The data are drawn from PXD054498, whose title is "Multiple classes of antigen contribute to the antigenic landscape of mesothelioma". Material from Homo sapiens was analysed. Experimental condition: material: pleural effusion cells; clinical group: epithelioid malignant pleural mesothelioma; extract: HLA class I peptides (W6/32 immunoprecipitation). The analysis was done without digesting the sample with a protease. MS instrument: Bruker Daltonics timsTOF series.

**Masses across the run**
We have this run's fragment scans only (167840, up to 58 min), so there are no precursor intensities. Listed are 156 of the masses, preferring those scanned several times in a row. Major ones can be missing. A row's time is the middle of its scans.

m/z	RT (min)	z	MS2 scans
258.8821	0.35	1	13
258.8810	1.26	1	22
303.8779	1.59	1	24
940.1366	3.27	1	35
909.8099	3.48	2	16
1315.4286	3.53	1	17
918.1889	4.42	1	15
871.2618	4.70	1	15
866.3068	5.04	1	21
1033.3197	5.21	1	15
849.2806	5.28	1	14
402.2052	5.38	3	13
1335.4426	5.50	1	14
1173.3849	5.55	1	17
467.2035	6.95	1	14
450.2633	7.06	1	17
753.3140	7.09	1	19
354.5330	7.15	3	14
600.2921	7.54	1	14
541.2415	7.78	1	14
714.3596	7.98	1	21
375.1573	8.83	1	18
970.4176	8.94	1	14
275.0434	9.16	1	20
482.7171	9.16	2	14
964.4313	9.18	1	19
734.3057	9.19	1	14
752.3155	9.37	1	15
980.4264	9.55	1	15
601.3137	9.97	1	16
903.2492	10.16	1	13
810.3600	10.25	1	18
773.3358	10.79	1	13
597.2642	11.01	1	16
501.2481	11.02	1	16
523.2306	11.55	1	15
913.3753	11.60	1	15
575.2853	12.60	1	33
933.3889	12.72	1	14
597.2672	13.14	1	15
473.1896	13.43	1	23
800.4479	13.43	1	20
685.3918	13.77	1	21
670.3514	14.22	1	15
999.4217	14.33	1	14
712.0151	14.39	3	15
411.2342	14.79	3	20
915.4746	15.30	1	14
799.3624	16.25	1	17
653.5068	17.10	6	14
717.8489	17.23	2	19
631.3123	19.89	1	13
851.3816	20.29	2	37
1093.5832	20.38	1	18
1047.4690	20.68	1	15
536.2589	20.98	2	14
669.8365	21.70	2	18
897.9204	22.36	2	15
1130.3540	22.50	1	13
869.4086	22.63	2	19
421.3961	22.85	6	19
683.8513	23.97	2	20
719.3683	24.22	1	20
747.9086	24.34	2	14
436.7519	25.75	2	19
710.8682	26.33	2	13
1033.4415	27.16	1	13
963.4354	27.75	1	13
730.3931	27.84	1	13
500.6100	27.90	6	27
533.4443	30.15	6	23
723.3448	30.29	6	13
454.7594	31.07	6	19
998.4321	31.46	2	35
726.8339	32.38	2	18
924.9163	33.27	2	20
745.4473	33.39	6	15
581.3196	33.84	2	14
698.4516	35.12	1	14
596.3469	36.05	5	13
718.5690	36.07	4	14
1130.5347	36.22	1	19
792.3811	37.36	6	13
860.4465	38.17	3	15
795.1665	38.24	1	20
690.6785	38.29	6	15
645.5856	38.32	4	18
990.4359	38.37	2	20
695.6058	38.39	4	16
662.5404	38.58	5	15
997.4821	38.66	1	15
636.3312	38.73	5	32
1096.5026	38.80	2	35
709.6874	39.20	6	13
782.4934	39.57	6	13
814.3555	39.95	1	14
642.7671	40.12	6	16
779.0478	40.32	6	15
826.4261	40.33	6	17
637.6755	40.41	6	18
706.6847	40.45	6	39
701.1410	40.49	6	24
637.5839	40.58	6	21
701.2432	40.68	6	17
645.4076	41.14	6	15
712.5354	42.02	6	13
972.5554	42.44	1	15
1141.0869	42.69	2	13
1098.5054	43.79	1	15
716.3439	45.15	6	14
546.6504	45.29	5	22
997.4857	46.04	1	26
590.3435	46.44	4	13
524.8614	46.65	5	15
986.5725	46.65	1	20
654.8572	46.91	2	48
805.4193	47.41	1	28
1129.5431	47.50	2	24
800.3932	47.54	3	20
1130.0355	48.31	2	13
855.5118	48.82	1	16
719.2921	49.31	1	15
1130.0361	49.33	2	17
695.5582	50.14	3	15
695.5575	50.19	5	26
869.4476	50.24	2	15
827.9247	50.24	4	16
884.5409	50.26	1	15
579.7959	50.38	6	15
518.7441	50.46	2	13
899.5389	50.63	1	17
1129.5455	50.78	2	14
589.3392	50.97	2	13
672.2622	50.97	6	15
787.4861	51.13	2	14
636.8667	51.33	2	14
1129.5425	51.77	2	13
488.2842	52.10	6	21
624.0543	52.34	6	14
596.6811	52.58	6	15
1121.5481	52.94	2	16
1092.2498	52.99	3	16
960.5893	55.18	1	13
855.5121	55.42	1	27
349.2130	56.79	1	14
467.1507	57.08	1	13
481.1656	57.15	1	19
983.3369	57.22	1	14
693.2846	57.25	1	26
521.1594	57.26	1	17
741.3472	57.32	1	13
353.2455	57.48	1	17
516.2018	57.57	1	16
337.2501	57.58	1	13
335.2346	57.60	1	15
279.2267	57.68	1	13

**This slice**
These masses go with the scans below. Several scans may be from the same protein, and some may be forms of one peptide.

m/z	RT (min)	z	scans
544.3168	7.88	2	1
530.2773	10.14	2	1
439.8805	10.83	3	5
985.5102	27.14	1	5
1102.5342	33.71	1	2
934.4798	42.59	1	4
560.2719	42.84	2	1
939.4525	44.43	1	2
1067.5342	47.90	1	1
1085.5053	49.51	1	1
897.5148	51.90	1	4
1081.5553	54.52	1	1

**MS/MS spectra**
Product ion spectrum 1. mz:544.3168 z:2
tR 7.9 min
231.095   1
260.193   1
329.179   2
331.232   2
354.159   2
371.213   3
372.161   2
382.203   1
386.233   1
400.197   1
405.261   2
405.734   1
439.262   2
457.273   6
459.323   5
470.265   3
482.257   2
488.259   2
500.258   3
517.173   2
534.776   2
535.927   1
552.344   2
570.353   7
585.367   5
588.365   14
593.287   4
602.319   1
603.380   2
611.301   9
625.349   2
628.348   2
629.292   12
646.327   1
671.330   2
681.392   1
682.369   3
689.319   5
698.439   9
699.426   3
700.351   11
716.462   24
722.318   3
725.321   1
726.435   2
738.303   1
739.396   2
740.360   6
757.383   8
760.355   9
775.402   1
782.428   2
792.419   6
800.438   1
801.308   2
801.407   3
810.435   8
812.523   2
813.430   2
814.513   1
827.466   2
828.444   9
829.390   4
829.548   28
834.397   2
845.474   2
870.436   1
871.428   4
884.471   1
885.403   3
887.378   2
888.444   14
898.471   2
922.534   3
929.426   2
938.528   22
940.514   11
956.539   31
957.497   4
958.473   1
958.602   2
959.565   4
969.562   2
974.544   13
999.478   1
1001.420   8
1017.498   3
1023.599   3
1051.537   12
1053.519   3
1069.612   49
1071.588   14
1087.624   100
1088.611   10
Assignments: 231.095 = a2, 260.193 = y2, 329.179 = int. EKA, 331.232 = y3, 354.159 = b3-H2O, 372.161 = b3, 386.233 = int. KEK, 405.734 = b7-H2O^2+, 457.273 = int. KEKA, 459.323 = y4, 470.265 = b8-NH3^2+, 482.257 = b4-H2O, 500.258 = b4, 570.353 = y5-H2O, 588.365 = y5, 611.301 = b5-H2O, 629.292 = b5, 698.439 = y6-H2O, 699.426 = y6-NH3, 716.462 = y6, 739.396 = b6-H2O, 740.360 = b6-NH3, 757.383 = b6, 800.438 = a7, 810.435 = b7-H2O, 812.523 = y7-NH3, 828.444 = b7, 829.548 = y7, 938.528 = b8-H2O, 956.539 = b8, 958.602 = y8, 1087.624 = precursor, 1088.611 = precursor isotope
ID: EELKEKAKI
P(correct): 0.99
From: Nucleosome assembly protein 1-like 1 (NAP1L1, P55209)

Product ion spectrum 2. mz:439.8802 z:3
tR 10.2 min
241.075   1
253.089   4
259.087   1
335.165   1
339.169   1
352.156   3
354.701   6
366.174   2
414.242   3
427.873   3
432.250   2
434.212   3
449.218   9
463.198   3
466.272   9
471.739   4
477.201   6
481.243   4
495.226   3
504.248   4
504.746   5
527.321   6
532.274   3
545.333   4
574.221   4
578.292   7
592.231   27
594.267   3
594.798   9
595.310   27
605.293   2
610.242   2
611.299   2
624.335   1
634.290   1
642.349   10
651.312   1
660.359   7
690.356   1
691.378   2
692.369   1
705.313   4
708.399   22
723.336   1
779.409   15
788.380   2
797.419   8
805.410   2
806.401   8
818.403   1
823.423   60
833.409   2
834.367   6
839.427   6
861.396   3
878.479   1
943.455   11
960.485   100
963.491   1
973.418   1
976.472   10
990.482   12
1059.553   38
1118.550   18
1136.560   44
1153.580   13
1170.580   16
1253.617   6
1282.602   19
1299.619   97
Assignments: 241.075 = b2-H2O, 253.089 = int. HD, 259.087 = b2, 352.156 = int. VHD, 354.701 = y5^2+, 366.174 = int. EVH, 414.242 = int. ERK, 434.212 = precursor-NH3^3+, 466.272 = y3, 471.739 = y7-H2O^2+, 477.201 = b4-H2O, 495.226 = b4, 504.746 = b8^2+, 527.321 = int. LERK, 578.292 = y4-NH3, 592.231 = b5-H2O, 594.798 = y9^2+, 595.310 = y4, 610.242 = b5, 691.378 = y5-NH3, 705.313 = b6-H2O, 708.399 = y5, 723.336 = b6, 805.410 = y6-H2O, 806.401 = y6-NH3, 823.423 = y6, 834.367 = b7-H2O, 943.455 = y7-NH3, 960.485 = y7, 1059.553 = y8, 1118.550 = b9-H2O, 1136.560 = b9, 1170.580 = y9-H2O
ID: EEVHDLERKY
P(correct): 0.99
From: Nucleosome assembly protein 1-like 1 (NAP1L1, P55209) (or a close relative)

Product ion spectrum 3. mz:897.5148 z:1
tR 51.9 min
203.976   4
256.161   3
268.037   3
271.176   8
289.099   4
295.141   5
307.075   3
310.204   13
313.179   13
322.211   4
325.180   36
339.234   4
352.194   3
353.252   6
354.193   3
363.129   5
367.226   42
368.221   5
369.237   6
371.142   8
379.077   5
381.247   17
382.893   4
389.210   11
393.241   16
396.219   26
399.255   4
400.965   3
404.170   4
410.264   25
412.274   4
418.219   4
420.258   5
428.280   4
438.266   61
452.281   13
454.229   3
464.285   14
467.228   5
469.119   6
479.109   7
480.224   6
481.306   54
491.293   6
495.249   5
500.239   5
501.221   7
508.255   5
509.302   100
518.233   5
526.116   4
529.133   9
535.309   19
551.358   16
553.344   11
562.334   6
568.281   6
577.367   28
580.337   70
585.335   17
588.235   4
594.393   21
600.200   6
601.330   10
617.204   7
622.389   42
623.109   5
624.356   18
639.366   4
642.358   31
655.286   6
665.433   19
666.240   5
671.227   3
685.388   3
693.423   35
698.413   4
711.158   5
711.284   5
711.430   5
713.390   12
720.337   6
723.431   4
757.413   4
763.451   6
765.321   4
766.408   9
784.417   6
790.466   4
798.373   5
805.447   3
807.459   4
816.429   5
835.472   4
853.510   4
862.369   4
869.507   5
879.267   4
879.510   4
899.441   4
Assignments: 256.161 = b3, 310.204 = int. PVL, 313.179 = b4, 325.180 = int. AGPV, 367.226 = int. GPVL, 381.247 = int. PVLA, 389.210 = y3, 481.306 = a6, 491.293 = b6-H2O, 509.302 = b6, 585.335 = y5, 594.393 = a7, 622.389 = b7, 642.358 = y6, 665.433 = a8, 693.423 = b8, 713.390 = y7, 879.510 = precursor-H2O
ID: AIAGPVLAW
P(correct): 0.99
From: Leucine-rich repeat-containing protein 25 (LRRC25, Q8N386)

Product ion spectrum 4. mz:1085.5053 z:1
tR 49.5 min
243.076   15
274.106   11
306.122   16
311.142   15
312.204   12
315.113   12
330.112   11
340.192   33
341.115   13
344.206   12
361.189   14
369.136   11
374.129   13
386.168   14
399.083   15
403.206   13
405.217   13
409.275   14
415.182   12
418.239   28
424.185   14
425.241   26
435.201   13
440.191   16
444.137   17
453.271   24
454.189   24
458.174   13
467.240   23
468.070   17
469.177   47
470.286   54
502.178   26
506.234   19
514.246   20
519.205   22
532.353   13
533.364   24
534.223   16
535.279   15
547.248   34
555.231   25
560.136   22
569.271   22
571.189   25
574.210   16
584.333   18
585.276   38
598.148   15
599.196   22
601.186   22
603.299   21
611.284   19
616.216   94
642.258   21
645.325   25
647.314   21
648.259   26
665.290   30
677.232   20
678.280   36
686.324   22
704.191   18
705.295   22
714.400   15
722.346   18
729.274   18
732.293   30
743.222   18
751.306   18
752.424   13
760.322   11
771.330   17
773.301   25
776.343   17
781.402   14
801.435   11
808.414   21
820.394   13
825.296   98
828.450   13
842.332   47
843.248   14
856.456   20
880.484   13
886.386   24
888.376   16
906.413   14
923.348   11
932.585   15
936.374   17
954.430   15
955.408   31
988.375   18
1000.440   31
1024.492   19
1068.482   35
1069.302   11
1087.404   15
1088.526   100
Assignments: 243.076 = b2, 374.129 = b3, 453.271 = y4-NH3, 470.286 = y4, 502.178 = b4, 584.333 = y5, 599.196 = b5-NH3, 616.216 = b5, 936.374 = b8-H2O, 954.430 = b8, 1068.482 = precursor-NH3
ID: (-17.03)-QMMQNPQIL
P(correct): 0.99
From: Nucleosome assembly protein 1-like 1 (NAP1L1, P55209)

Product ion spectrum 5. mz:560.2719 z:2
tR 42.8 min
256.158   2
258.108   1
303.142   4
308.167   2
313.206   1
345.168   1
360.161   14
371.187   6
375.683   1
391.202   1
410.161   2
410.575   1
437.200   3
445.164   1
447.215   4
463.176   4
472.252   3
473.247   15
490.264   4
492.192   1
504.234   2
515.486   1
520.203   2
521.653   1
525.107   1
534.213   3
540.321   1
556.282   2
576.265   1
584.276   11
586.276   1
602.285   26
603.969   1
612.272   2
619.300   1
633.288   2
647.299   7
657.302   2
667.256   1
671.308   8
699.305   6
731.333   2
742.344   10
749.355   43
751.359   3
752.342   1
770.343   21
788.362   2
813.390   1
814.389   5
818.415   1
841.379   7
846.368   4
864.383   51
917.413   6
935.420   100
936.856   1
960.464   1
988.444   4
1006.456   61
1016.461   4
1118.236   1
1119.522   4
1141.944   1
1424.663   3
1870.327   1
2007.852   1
Assignments: 258.108 = int. AAD, 303.142 = y2, 308.167 = int. IGH, 360.161 = y3, 371.187 = b4, 447.215 = int. FEIG, 463.176 = int. ADFE, 473.247 = y4, 584.276 = y5-H2O, 602.285 = y5, 619.300 = a6, 647.299 = b6, 731.333 = y6-H2O, 749.355 = y6, 846.368 = y7-H2O, 864.383 = y7, 917.413 = y8-H2O, 935.420 = y8, 988.444 = y9-H2O, 1006.456 = y9, 1119.522 = precursor
ID: LAADFEIGHF
P(correct): 0.99
From: Nucleosome assembly protein 1-like 1 (NAP1L1, P55209)

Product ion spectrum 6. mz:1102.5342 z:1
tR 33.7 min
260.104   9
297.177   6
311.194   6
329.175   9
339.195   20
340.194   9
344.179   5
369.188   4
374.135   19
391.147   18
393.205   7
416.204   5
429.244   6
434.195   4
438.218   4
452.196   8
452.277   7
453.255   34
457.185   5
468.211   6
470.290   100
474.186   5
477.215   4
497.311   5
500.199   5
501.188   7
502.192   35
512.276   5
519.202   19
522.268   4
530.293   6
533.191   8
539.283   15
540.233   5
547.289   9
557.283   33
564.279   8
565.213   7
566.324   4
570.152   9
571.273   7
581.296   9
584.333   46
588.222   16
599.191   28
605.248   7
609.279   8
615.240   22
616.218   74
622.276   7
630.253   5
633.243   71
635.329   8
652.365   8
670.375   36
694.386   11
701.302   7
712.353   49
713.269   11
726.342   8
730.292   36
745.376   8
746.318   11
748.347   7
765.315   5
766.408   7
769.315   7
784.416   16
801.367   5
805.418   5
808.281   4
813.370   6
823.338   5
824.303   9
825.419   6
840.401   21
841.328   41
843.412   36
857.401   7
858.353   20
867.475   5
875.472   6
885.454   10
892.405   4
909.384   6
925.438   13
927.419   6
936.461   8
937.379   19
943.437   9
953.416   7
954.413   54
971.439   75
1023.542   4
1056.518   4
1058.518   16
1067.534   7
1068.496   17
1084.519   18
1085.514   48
Compared with scan 4, this peptide measures about 17.03 Da heavier. Shared peaks include that scan's y4 and y5. Moved by the same mass: scan 4's b2 to 260.104, b4 to 519.202, b5 to 633.243, b8 to 971.439.
Assignments: 260.104 = b2, 339.195 = int. PQI, 340.194 = int. PQI isotope, 391.147 = b3, 452.277 = y4-H2O, 468.211 = int. QNPQ, 470.290 = y4, 501.188 = b4-H2O, 519.202 = b4, 584.333 = y5, 605.248 = a5, 615.240 = b5-H2O, 616.218 = b5-NH3, 633.243 = b5, 713.269 = b6-NH3, 730.292 = b6, 841.328 = b7-NH3, 843.412 = y7, 858.353 = b7, 943.437 = a8, 953.416 = b8-H2O, 954.413 = b8-NH3, 971.439 = b8, 1084.519 = precursor-H2O, 1085.514 = precursor-NH3
ID: QMMQNPQIL
P(correct): 0.99
From: Nucleosome assembly protein 1-like 1 (NAP1L1, P55209)

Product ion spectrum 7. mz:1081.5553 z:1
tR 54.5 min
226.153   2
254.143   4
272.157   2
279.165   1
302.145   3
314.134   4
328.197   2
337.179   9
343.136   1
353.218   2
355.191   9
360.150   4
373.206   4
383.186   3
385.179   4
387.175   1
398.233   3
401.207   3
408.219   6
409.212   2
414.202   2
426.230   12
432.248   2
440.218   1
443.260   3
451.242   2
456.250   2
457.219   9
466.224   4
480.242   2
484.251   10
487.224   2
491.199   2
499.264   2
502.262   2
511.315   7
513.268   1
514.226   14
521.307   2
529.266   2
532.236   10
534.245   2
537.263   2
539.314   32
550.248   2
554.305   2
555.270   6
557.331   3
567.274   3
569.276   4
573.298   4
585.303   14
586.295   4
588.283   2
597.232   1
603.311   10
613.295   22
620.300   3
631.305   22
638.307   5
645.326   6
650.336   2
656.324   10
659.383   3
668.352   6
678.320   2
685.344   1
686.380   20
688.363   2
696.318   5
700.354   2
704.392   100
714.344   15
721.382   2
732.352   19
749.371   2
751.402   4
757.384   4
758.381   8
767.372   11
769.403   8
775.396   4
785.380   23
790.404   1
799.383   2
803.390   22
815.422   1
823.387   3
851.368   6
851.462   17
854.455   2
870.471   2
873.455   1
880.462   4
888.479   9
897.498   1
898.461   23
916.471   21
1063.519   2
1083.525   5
Assignments: 272.157 = int. VTA, 279.165 = y2, 302.145 = int. FPG, 355.191 = int. PGVT, 426.230 = int. PGVTA, 514.226 = b5-H2O, 532.236 = b5, 539.314 = int. PGVTAL, 603.311 = a6, 613.295 = b6-H2O, 631.305 = b6, 686.380 = y7-H2O, 704.392 = y7, 714.344 = b7-H2O, 732.352 = b7, 775.396 = a8, 785.380 = b8-H2O, 803.390 = b8, 851.462 = y8, 888.479 = a9, 898.461 = b9-H2O, 916.471 = b9
ID: ETFPGVTALF
P(correct): 0.99
From: Major histocompatibility complex class I-related protein 1 (MR1, Q95460)

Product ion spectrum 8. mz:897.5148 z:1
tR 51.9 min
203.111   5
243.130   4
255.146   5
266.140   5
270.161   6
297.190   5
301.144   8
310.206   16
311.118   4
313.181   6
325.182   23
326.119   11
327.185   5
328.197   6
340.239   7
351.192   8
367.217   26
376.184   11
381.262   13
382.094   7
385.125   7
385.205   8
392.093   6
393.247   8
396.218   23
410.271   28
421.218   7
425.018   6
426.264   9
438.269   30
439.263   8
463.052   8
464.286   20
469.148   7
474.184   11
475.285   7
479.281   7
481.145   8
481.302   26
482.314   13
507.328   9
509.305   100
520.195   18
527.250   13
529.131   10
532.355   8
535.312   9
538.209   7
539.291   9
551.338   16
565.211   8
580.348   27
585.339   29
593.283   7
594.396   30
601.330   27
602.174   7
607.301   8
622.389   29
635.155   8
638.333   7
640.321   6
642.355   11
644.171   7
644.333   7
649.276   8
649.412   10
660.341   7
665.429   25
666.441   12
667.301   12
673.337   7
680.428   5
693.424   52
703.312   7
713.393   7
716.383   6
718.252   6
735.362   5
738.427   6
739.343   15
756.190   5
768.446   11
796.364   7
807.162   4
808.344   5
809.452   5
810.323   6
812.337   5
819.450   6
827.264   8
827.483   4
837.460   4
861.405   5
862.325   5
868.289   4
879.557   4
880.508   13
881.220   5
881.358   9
The same precursor as scan 3 and at about the same time. The peaks in common include scan 3's b4, b6, b7, b8, y5, y6 and y7.
Assignments: 310.206 = int. PVL, 313.181 = b4, 325.182 = int. AGPV, 509.305 = b6, 585.339 = y5, 594.396 = a7, 622.389 = b7, 642.355 = y6, 665.429 = a8, 666.441 = a8 isotope, 693.424 = b8, 713.393 = y7
ID: AIAGPVLAW
P(correct): 0.90
Could also be: ALQLPGLW - 0.05
From: Leucine-rich repeat-containing protein 25 (LRRC25, Q8N386)

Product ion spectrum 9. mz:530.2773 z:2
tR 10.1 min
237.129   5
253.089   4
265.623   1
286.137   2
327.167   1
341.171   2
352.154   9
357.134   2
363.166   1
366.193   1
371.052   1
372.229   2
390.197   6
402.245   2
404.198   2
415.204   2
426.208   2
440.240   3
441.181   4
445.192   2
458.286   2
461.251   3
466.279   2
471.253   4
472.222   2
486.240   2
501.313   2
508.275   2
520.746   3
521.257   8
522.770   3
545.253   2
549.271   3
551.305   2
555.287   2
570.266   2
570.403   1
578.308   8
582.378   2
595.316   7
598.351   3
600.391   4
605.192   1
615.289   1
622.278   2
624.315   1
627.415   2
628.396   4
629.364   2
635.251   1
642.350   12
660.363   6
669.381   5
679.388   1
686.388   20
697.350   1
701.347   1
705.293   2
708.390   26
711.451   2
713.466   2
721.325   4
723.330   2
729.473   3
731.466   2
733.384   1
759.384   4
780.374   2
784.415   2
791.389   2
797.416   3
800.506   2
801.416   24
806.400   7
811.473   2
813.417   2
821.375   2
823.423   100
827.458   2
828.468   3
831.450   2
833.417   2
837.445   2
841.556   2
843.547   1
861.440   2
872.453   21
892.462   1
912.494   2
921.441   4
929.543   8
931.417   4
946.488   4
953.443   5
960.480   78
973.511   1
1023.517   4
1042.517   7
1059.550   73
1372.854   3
Against scan 2, this peptide measures about 258.08 Da lighter. Shared peaks include scan 2's y3, y4, y5, y6 and y7. Shifted by that mass: that scan's b5 to 352.154 (b3 here).
Assignments: 237.129 = b2, 253.089 = int. HD, 352.154 = b3, 466.279 = y3, 472.222 = y7-NH3^2+, 521.257 = precursor-H2O^2+, 578.308 = y4-NH3, 595.316 = y4, 708.390 = y5, 733.384 = b6-NH3, 806.400 = y6-NH3, 823.423 = y6, 861.440 = b7-NH3, 960.480 = y7, 1059.550 = precursor
ID: VHDLERKY
P(correct): 0.99
From: Nucleosome assembly protein 1-like 1 (NAP1L1, P55209) (or a close relative)

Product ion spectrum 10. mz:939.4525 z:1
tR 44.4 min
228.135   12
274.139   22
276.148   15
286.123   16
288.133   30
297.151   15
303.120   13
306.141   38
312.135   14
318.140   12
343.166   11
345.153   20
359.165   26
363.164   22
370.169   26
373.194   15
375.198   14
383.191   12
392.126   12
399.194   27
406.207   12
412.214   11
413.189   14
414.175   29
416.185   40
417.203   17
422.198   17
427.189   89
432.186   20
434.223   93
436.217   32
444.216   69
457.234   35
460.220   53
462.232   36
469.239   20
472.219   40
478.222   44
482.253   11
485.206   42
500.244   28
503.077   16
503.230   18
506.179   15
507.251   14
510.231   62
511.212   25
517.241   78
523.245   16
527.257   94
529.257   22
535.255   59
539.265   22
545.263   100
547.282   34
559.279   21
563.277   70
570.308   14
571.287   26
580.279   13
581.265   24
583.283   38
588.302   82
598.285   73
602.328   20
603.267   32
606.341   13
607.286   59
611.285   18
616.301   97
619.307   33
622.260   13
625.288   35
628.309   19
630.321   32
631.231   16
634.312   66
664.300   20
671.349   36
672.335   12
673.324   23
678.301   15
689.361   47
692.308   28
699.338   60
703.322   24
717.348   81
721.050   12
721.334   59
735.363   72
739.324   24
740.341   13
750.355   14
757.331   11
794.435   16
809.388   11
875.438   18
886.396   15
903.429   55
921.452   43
Assignments: 228.135 = int. IGG, 274.139 = int. TAT, 288.133 = y2-H2O, 297.151 = b4-H2O, 306.141 = y2, 359.165 = y3-H2O, 363.164 = int. GGFT, 375.198 = int. IGGF, 444.216 = b5-H2O, 460.220 = y4-H2O, 462.232 = b5, 478.222 = y4, 545.263 = b6-H2O, 563.277 = b6, 607.286 = y5-H2O, 616.301 = b7-H2O, 625.288 = y5, 634.312 = b7, 664.300 = y6-H2O, 717.348 = b8-H2O, 721.334 = y7-H2O, 735.363 = b8, 739.324 = y7, 921.452 = precursor-H2O
ID: SIGGFTATW
P(correct): 0.99
From: Phosphatidylserine lipase ABHD16A (ABHD16A, O95870)

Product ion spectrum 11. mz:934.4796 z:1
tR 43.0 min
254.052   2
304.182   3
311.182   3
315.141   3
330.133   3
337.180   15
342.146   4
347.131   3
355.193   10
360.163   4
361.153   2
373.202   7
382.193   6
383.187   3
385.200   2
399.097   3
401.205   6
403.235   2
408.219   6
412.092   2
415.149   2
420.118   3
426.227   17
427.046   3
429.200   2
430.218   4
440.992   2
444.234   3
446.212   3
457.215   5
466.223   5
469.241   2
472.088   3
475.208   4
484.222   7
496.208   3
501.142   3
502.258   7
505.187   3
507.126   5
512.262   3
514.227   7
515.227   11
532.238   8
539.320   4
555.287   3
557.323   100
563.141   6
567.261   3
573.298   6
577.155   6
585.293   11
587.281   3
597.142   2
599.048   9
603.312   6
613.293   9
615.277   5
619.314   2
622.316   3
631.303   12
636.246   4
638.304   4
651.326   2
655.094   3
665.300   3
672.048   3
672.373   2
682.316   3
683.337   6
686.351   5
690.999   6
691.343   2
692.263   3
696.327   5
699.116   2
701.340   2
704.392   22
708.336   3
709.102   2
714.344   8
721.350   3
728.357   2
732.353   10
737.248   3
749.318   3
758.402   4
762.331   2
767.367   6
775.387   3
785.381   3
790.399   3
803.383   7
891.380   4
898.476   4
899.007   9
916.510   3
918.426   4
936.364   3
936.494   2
Compared with scan 7, this peptide measures about 147.08 Da lighter. Recurring here: scan 7's b5, b6, b7 and b8. Moved by the same mass: that scan's y7 to 557.323 (y6 here), y8 to 704.392 (y7 here).
Assignments: 304.182 = y3, 355.193 = int. PGVT, 426.227 = int. PGVTA, 457.215 = b4-H2O, 475.208 = b4, 514.227 = b5-H2O, 532.238 = b5, 539.320 = y6-H2O, 557.323 = y6, 603.312 = a6, 613.293 = b6-H2O, 631.303 = b6, 704.392 = y7, 714.344 = b7-H2O, 732.353 = b7, 775.387 = a8, 785.381 = b8-H2O, 803.383 = b8
ID: ETFPGVTAL
P(correct): 0.99
From: Major histocompatibility complex class I-related protein 1 (MR1, Q95460)

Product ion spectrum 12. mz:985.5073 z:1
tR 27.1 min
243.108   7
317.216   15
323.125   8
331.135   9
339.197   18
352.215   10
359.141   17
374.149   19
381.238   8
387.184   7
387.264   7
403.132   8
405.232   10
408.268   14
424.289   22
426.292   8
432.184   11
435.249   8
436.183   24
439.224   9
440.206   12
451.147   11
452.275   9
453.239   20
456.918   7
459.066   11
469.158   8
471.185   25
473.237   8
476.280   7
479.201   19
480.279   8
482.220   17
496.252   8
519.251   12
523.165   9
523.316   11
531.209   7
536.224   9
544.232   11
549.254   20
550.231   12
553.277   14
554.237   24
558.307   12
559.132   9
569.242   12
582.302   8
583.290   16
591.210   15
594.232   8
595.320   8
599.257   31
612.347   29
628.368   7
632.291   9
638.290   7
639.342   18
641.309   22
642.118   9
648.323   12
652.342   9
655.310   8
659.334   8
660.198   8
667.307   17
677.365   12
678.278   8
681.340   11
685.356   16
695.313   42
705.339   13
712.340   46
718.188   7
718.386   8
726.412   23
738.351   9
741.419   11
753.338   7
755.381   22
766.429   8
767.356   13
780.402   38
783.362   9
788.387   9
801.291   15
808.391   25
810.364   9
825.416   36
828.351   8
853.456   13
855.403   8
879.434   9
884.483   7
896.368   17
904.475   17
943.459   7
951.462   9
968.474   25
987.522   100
Assignments: 339.197 = int. PQI, 374.149 = b3, 387.264 = y4, 453.239 = int. NPQI, 471.185 = b4, 523.316 = int. PQILA, 599.257 = b5, 695.313 = b6-NH3, 712.340 = b6, 726.412 = y7, 808.391 = b7-NH3, 825.416 = b7, 879.434 = b8-NH3, 968.474 = precursor-NH3
ID: MQNPQILAA
P(correct): 0.99
From: Nucleosome assembly protein 1-like 1 (NAP1L1, P55209)

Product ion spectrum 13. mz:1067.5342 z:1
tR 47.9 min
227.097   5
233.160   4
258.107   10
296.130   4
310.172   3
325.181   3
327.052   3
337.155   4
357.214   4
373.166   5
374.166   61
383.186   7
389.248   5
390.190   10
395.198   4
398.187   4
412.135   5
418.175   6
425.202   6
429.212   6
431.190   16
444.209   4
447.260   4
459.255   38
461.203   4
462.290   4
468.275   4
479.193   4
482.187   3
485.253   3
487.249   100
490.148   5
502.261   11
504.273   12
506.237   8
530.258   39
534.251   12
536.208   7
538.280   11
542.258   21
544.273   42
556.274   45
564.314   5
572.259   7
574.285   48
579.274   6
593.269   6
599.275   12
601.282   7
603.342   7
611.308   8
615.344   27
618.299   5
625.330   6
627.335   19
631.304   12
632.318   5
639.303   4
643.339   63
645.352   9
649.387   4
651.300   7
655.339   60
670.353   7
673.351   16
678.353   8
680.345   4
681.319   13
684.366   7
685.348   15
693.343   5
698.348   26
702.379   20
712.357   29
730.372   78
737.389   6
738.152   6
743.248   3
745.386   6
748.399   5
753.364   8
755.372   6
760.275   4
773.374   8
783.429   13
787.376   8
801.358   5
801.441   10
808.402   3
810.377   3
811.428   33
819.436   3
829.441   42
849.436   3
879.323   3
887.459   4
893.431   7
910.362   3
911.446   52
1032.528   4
Assignments: 357.214 = int. ISVG, 374.166 = int. PEF, 383.186 = b4, 425.202 = y4, 447.260 = int. FISV, 487.249 = int. PEFI, 502.261 = a5, 530.258 = b5, 538.280 = y5, 574.285 = int. PEFIS, 615.344 = a6, 625.330 = b6-H2O, 643.339 = b6, 673.351 = int. PEFISV, 685.348 = y6, 702.379 = a7, 712.357 = b7-H2O, 730.372 = b7, 801.441 = a8, 811.428 = b8-H2O, 829.441 = b8, 893.431 = y8-H2O, 911.446 = y8
ID: GVPEFISVGY
P(correct): 0.99
From: Major histocompatibility complex class I-related protein 1 (MR1, Q95460)

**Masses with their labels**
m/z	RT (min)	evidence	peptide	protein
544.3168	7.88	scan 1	EELKEKAKI	NAP1L1
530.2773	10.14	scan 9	VHDLERKY	NAP1L1 (or a close relative)
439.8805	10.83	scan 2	EEVHDLERKY	NAP1L1 (or a close relative)
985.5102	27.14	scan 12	MQNPQILAA	NAP1L1
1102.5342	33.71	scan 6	QMMQNPQIL	NAP1L1
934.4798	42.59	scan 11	ETFPGVTAL	MR1
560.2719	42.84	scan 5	LAADFEIGHF	NAP1L1
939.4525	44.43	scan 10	SIGGFTATW	ABHD16A
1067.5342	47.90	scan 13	GVPEFISVGY	MR1
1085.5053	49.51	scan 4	(-17.03)-QMMQNPQIL	NAP1L1
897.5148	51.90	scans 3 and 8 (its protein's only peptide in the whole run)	AIAGPVLAW	LRRC25 (rests on one peptide)
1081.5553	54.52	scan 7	ETFPGVTALF	MR1

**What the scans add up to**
- Scans 1, 2, 4, 5, 6, 9 and 12: 6 peptides of Nucleosome assembly protein 1-like 1 (NAP1L1, P55209). These scans cover residues 41-51, 97-106, 144-152 and 320-329 of its 391 residues. 2 of the peptides could also come from a close relative.
- Scans 7, 11 and 13: 3 peptides of Major histocompatibility complex class I-related protein 1 (MR1, Q95460). These scans cover residues 40-49 and 212-221 of its 341 residues.